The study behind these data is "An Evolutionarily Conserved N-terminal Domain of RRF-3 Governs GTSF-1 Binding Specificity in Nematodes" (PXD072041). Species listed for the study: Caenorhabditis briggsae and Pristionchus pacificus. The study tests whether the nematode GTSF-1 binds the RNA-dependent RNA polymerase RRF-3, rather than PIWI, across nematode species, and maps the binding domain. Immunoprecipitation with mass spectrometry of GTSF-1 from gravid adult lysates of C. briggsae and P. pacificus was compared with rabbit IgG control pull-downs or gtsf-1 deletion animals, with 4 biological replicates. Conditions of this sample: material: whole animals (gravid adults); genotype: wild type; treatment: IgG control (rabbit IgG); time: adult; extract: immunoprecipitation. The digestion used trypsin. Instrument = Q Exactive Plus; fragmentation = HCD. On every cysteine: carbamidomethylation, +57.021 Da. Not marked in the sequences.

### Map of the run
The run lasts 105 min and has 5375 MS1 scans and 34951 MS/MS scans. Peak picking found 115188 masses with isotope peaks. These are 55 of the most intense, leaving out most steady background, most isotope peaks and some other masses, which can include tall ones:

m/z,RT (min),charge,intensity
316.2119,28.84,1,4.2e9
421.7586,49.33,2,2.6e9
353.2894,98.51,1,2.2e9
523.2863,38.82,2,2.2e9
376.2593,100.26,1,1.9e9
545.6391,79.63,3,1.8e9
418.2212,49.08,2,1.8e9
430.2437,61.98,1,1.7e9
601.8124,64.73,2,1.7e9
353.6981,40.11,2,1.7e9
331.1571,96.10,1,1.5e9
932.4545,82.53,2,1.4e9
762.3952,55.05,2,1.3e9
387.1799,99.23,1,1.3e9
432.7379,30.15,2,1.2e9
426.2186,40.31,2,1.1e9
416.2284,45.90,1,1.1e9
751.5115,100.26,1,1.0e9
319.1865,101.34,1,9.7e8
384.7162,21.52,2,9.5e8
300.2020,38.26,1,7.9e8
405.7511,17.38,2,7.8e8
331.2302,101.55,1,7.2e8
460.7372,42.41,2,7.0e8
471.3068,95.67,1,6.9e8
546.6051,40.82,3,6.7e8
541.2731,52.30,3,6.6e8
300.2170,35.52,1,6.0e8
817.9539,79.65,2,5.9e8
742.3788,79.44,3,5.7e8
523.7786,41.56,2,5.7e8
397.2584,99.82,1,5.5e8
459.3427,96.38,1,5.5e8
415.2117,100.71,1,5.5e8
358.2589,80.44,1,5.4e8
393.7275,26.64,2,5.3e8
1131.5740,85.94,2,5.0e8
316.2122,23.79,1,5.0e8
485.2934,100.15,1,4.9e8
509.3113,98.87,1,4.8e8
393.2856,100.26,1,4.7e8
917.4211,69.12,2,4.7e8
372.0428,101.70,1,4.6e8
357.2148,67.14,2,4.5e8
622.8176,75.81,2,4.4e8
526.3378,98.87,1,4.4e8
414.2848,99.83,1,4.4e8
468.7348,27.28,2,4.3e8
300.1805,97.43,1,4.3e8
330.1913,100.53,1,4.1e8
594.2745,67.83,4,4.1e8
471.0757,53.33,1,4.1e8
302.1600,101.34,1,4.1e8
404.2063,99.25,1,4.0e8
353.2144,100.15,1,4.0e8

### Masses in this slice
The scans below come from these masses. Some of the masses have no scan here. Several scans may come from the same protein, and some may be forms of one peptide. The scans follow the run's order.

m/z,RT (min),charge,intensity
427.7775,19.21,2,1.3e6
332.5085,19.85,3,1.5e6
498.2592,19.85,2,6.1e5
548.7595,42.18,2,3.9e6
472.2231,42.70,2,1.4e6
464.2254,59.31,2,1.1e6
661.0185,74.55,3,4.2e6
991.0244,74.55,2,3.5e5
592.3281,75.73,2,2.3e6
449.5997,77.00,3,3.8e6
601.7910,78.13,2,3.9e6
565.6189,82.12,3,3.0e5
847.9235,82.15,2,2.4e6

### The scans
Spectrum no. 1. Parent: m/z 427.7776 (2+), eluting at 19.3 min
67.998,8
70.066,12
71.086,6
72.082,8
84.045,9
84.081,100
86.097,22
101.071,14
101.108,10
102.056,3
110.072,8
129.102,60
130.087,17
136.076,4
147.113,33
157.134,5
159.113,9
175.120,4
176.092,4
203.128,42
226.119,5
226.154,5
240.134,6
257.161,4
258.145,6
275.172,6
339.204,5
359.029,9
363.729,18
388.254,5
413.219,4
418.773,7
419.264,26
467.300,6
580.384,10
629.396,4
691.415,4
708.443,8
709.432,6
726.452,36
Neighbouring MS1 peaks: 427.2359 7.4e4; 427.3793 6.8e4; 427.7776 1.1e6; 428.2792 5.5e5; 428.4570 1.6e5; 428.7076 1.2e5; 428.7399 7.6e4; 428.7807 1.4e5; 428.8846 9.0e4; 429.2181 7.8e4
Peptide call: KPQILQK (prob. 99%)
From: Cysteine-rich protein 1 (WBGene00109159, A0A2A6BJR6, Pristionchus pacificus)
Peak identities: immonium K-NH3 (84.081); y1-H2O (129.102); y6 (726.452); y1 (147.113); precursor-NH3++ (419.264); immonium L/I (86.097); y6++ (363.729); y1-NH3 (130.087); immonium Q (101.071); immonium P (70.066); a1 (101.108); b5 (580.384); immonium Q-NH3 (84.045); b6 (708.443); precursor-H2O++ (418.773); b4 (467.300); y6-NH3 (709.432); y2 (275.172); y2-NH3 (258.145); b2 (226.154); int PQI (339.204); int PQ (226.119); y3 (388.254); y5 (629.396); b6-NH3 (691.415); y2-H2O (257.161)

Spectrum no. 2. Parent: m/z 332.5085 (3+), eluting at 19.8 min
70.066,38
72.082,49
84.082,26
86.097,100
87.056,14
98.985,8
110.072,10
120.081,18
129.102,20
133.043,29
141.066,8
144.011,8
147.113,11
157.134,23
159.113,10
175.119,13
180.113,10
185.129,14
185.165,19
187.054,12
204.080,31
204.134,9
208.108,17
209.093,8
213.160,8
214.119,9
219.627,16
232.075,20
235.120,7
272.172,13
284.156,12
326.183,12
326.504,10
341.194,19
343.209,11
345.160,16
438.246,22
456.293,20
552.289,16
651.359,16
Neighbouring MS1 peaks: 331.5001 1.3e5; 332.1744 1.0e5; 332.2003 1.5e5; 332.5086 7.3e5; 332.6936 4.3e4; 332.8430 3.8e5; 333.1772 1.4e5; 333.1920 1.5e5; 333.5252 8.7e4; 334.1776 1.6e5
Peptide call: CAIVNPHGK (prob. 99%)
From: Cysteine-rich protein 1 (WBGene00109159, A0A2A6BJR6, Pristionchus pacificus)
Peak identities: immonium L/I (86.097); immonium V (72.082); immonium P (70.066); a2 (204.080); a1 (133.043); immonium K-NH3 (84.082); int AI-CO (157.134); y4 (438.246); b2 (232.075); y1-H2O (129.102); int IV-CO (185.165); y3 (341.194); b3 (345.160); y6 (651.359); y5 (552.289); y4++ (219.627); immonium N (87.056); int AI (185.129); y6++ (326.183); y1 (147.113); precursor-H2O+++ (326.504); immonium H (110.072); y2 (204.134); int VN (214.119); int IV (213.160); int PH (235.120)

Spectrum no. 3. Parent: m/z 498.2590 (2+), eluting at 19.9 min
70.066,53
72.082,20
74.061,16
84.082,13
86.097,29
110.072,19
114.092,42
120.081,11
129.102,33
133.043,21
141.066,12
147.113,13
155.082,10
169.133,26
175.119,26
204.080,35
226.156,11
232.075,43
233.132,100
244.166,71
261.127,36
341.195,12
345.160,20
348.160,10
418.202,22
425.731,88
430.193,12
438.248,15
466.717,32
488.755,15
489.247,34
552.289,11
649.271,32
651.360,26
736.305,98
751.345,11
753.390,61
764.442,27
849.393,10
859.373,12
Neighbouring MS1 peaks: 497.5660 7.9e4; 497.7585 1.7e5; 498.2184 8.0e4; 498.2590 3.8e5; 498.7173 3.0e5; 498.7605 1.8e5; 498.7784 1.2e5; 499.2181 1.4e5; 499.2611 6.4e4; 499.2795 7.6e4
Same neutral mass as scan 2, in a different charge state and at about the same time. Recurring here: scan 2's b2, b3, y1, y3, y4, y5 and y6.
Peptide call: CAIVNPHGK (prob. 99%)
From: Cysteine-rich protein 1 (WBGene00109159, A0A2A6BJR6, Pristionchus pacificus)
Peak identities: immonium P (70.066); b2 (232.075); a2 (204.080); precursor-H2O++ (489.247); y1-H2O (129.102); immonium L/I (86.097); y7 (764.442); y6 (651.360); a1 (133.043); b3 (345.160); immonium V (72.082); immonium H (110.072); y4 (438.248); y1 (147.113); immonium K-NH3 (84.082); y3 (341.195); y5 (552.289); b8 (849.393)

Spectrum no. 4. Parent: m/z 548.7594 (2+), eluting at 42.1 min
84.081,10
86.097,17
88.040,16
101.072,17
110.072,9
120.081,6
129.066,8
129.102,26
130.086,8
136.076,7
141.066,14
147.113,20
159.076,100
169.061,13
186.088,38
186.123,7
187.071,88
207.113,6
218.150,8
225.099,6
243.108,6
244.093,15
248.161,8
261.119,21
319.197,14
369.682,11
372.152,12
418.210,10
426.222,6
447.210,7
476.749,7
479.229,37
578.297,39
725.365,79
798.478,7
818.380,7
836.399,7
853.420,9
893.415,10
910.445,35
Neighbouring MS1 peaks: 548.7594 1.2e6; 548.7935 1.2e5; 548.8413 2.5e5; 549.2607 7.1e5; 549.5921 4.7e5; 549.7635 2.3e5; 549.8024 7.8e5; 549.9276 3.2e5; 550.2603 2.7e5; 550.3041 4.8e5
Peptide call: DAGQFVCTAK (prob. 99%)
From: Cysteine-rich protein 1 (WBGene00109159, A0A2A6BJR6, Pristionchus pacificus)
Peak identities: a2 (159.076); b2 (187.071); y6 (725.365); y5 (578.297); int GQ (186.088); y4 (479.229); y8 (910.445); y1-H2O (129.102); y1 (147.113); immonium Q (101.072); a1 (88.040); b3 (244.093); y3 (319.197); b2-H2O (169.061); b4 (372.152); immonium K-NH3 (84.081); y8-NH3 (893.415); y7-H2O++ (418.210); y7 (853.420); y1-NH3 (130.086); y2 (218.150); int AG (129.066); y7-NH3 (836.399); y8-NH3++ (447.210); immonium F (120.081)

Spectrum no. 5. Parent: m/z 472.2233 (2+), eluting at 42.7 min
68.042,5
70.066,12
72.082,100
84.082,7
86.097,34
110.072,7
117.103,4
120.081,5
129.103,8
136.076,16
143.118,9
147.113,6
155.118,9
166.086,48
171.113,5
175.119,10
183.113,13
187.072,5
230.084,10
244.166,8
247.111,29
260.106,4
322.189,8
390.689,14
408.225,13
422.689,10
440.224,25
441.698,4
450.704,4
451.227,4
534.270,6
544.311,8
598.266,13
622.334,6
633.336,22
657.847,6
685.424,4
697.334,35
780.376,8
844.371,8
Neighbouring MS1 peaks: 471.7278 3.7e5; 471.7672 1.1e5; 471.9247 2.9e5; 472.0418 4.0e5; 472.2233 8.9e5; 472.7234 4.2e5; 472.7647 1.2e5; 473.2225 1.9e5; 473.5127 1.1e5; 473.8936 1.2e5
Peptide call: VM[Oxidation]VM[Oxidation]EFR (prob. 99%)
From: Cysteine-rich protein 1 (WBGene00109159, A0A2A6BJR6, Pristionchus pacificus)
Peak identities: immonium V (72.082); y5 (697.334); b2 (247.111); precursor-CH4SO++ (440.224); y5-CH4SO (633.336); y6-CH4SO++ (390.689); b2-CH4SO (183.113); y4 (598.266); y1 (175.119); y6++ (422.689); y2 (322.189); y6 (844.371); y6-CH4SO (780.376); y4-CH4SO (534.270); immonium F (120.081); y3 (451.227)

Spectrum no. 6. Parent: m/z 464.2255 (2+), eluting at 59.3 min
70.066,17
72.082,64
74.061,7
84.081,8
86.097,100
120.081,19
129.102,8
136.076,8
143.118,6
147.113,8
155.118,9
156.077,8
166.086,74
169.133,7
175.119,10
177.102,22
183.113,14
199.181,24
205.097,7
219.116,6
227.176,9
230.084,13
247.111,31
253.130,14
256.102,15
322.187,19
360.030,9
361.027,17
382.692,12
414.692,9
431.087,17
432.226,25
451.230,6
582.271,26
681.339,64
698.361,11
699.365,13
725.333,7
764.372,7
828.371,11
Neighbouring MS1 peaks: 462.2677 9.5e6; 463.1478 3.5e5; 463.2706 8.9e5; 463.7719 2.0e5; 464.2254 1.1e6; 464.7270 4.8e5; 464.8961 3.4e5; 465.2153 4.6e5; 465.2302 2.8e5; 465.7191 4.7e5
Against scan 5, the neutral mass is about 16.00 Da lighter. Shared peaks include that scan's b2, y1, y2 and y3. Moved by the same mass, divided by the ion's charge: that scan's y4 to 582.271, y5 to 681.339, y6 to 828.371, y6++ to 414.692.
Peptide call: VM[Oxidation]VMEFR (prob. 99%)
From: Cysteine-rich protein 1 (WBGene00109159, A0A2A6BJR6, Pristionchus pacificus)
Peak identities: immonium V (72.082); y5 (681.339); b2 (247.111); y4 (582.271); precursor-CH4SO++ (432.226); immonium F (120.081); y2 (322.187); b2-CH4SO (183.113); y6-CH4SO++ (382.692); y6 (828.371); y1 (175.119); y6++ (414.692); y6-CH4SO (764.372); a2 (219.116); y3 (451.230)

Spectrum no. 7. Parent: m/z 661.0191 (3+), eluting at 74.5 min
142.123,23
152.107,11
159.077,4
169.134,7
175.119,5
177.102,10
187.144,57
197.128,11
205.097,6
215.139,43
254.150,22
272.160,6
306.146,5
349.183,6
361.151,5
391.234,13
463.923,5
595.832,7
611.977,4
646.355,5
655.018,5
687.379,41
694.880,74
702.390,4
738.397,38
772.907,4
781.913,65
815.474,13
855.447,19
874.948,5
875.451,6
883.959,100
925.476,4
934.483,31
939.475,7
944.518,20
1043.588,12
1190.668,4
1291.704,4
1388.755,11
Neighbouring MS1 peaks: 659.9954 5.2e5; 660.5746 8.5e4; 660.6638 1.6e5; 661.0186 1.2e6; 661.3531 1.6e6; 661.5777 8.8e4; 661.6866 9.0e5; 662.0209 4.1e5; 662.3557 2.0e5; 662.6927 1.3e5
Peptide call: LTGFSSPTFVEKPQISSR (prob. 99%)
From: Cysteine-rich protein 1 (WBGene00109159, A0A2A6BJR6, Pristionchus pacificus)
Peak identities: y16++ (883.959); y12++ (694.880); y14++ (781.913); a2 (187.144); b2 (215.139); y6 (687.379); y13++ (738.397); y17++ (934.483); b3-H2O (254.150); y8 (944.518); y15++ (855.447); y7 (815.474); y9 (1043.588); b2-H2O (197.128); y12 (1388.755); int GF-CO (177.102); y10++ (595.832); b3 (272.160); y16-NH3++ (875.451); int GF (205.097); y3 (349.183); y11++ (646.355); int TGF (306.146); y16-H2O++ (874.948); y1 (175.119); precursor-H2O+++ (655.018); y14-H2O++ (772.907); y17-H2O++ (925.476); int TG (159.077); y11 (1291.704)

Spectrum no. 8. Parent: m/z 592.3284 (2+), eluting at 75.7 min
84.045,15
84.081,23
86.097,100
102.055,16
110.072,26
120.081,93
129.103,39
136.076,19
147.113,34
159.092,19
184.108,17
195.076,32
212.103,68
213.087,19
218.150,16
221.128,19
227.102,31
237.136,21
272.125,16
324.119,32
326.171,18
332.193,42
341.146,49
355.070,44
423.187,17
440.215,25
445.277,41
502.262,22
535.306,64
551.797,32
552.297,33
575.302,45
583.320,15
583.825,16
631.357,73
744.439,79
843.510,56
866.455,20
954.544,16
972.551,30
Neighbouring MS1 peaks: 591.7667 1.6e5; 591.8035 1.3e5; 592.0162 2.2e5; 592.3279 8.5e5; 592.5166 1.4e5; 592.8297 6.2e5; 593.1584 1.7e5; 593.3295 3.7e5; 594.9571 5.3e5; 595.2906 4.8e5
Peptide call: NPEVIWINAK (prob. 99%)
From: Cysteine-rich protein 1 (WBGene00109159, A0A2A6BJR6, Pristionchus pacificus)
Peak identities: immonium L/I (86.097); y6 (744.439); y5 (631.357); b2 (212.103); y9++ (535.306); y7 (843.510); b3 (341.146); y3 (332.193); y4 (445.277); y1-H2O (129.103); y1 (147.113); b2-NH3 (195.076); b3-NH3 (324.119); int PE (227.102); y8 (972.551); b4 (440.215); immonium K-NH3 (84.081); immonium W (159.092); int PEV (326.171); b4-NH3 (423.187); a2 (184.108); precursor-H2O++ M+1 (583.825); y8-H2O (954.544); y2 (218.150); immonium E (102.055); precursor-H2O++ (583.320); immonium E-H2O (84.045)

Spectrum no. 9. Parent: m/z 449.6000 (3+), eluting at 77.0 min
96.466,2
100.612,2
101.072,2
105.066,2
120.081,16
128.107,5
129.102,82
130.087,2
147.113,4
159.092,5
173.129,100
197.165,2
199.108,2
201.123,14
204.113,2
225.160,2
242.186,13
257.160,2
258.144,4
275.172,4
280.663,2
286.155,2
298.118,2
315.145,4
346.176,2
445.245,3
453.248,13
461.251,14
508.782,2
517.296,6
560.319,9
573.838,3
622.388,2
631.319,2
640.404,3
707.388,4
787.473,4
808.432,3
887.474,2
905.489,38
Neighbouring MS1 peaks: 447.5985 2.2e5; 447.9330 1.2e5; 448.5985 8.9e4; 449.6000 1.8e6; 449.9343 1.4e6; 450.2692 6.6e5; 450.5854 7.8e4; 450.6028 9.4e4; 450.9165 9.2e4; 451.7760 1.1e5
Peptide call: SILKPTFVWQK (prob. 99%)
From: Cysteine-rich protein 1 (WBGene00109159, A0A2A6BJR6, Pristionchus pacificus)
Peak identities: a2 (173.129); y1-H2O (129.102); y7 (905.489); immonium F (120.081); y3 (461.251); b2 (201.123); int LK (242.186); y7++ (453.248); y4 (560.319); y8++ (517.296); immonium W (159.092); y2-NH3 (258.144); y1 (147.113); y5 (707.388); int WQ (315.145); b7 (787.473); y2 (275.172); b6 (640.404); int PTFV (445.245); y6 (808.432); y9++ (573.838); int PT (199.108); y7-H2O (887.474); y1-NH3 (130.087); int VW (286.155); int PTF (346.176); y2-H2O (257.160); y4++ (280.663); b6-H2O (622.388); y8-NH3++ (508.782); immonium Q (101.072)

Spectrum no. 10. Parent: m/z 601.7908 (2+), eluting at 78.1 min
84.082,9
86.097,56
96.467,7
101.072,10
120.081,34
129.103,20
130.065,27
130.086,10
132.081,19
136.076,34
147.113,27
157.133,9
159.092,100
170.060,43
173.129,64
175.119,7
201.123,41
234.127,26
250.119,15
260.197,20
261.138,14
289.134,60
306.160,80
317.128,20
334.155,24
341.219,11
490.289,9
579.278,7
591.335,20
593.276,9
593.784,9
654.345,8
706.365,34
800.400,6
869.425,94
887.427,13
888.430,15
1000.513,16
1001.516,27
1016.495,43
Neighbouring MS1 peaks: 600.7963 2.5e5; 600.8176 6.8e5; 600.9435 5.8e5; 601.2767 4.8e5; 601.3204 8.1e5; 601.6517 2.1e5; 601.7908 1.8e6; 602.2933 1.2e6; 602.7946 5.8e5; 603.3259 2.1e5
Peptide call: WFYDTTEIK (prob. 99%)
From: Cysteine-rich protein 1 (WBGene00109159, A0A2A6BJR6, Pristionchus pacificus)
Peak identities: immonium W (159.092); y7 (869.425); a2 (306.160); immonium L/I (86.097); y8 (1016.495); immonium Y (136.076); y6 (706.365); immonium F (120.081); y1 (147.113); b2 (334.155); y2 (260.197); y1-H2O (129.103); y5 (591.335); y1-NH3 (130.086); y4 (490.289); immonium K-NH3 (84.082); precursor-NH3++ (593.276)

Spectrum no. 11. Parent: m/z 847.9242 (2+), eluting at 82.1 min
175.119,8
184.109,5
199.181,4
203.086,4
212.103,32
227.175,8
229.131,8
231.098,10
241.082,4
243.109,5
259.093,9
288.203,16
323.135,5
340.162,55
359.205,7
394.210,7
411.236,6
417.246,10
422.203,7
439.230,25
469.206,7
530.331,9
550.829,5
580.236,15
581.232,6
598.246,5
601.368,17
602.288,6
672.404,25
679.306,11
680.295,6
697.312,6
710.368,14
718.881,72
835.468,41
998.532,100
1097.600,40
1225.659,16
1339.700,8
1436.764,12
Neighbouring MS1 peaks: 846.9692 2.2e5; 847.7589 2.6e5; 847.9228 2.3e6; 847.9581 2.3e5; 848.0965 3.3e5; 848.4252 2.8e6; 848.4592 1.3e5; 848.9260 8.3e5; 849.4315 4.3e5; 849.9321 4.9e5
Peptide call: EEPNQVYYAALEIR (prob. 99%)
From: Cysteine-rich protein 1 (WBGene00109159, A0A2A6BJR6, Pristionchus pacificus)
Peak identities: y8 (998.532); y12++ (718.881); int PNQ (340.162); y7 (835.468); y9 (1097.600); int PN (212.103); y6 (672.404); int PNQV (439.230); y5 (601.368); y2 (288.203); y10 (1225.659); b5-H2O (580.236); y12-NH3++ (710.368); y12 (1436.764); b6-H2O (679.306); a2 (231.098); y3 (417.246); b2 (259.093); y4 (530.331); y1 (175.119); y11 (1339.700); int EPNQ (469.206); b6-NH3 (680.295); b6 (697.312); int NQ (243.109); int PN-CO (184.109); b5 (598.246); b2-H2O (241.082)

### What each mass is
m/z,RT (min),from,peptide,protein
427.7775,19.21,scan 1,KPQILQK,Cysteine-rich protein 1 (A0A2A6BJR6)
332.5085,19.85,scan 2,CAIVNPHGK,Cysteine-rich protein 1 (A0A2A6BJR6)
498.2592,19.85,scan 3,CAIVNPHGK,Cysteine-rich protein 1 (A0A2A6BJR6)
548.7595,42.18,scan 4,DAGQFVCTAK,Cysteine-rich protein 1 (A0A2A6BJR6)
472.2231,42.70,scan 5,VM[Oxidation]VM[Oxidation]EFR,Cysteine-rich protein 1 (A0A2A6BJR6)
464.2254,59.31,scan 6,VM[Oxidation]VMEFR,Cysteine-rich protein 1 (A0A2A6BJR6)
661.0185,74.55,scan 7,LTGFSSPTFVEKPQISSR,Cysteine-rich protein 1 (A0A2A6BJR6)
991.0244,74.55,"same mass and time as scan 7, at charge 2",LTGFSSPTFVEKPQISSR,Cysteine-rich protein 1 (A0A2A6BJR6)
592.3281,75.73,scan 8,NPEVIWINAK,Cysteine-rich protein 1 (A0A2A6BJR6)
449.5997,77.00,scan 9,SILKPTFVWQK,Cysteine-rich protein 1 (A0A2A6BJR6)
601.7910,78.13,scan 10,WFYDTTEIK,Cysteine-rich protein 1 (A0A2A6BJR6)
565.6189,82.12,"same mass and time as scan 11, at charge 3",EEPNQVYYAALEIR,Cysteine-rich protein 1 (A0A2A6BJR6)
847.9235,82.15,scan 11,EEPNQVYYAALEIR,Cysteine-rich protein 1 (A0A2A6BJR6)

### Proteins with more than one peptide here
- Scans 1, 2, 3, 4, 5, 6, 7, 8, 9, 10 and 11: 9 peptides of Cysteine-rich protein 1 (WBGene00109159, A0A2A6BJR6, Pristionchus pacificus). These scans cover residues 478-486, 522-530, 539-556, 561-567, 570-580, 597-610, 617-626, 652-658 and 678-687 of its 760 residues.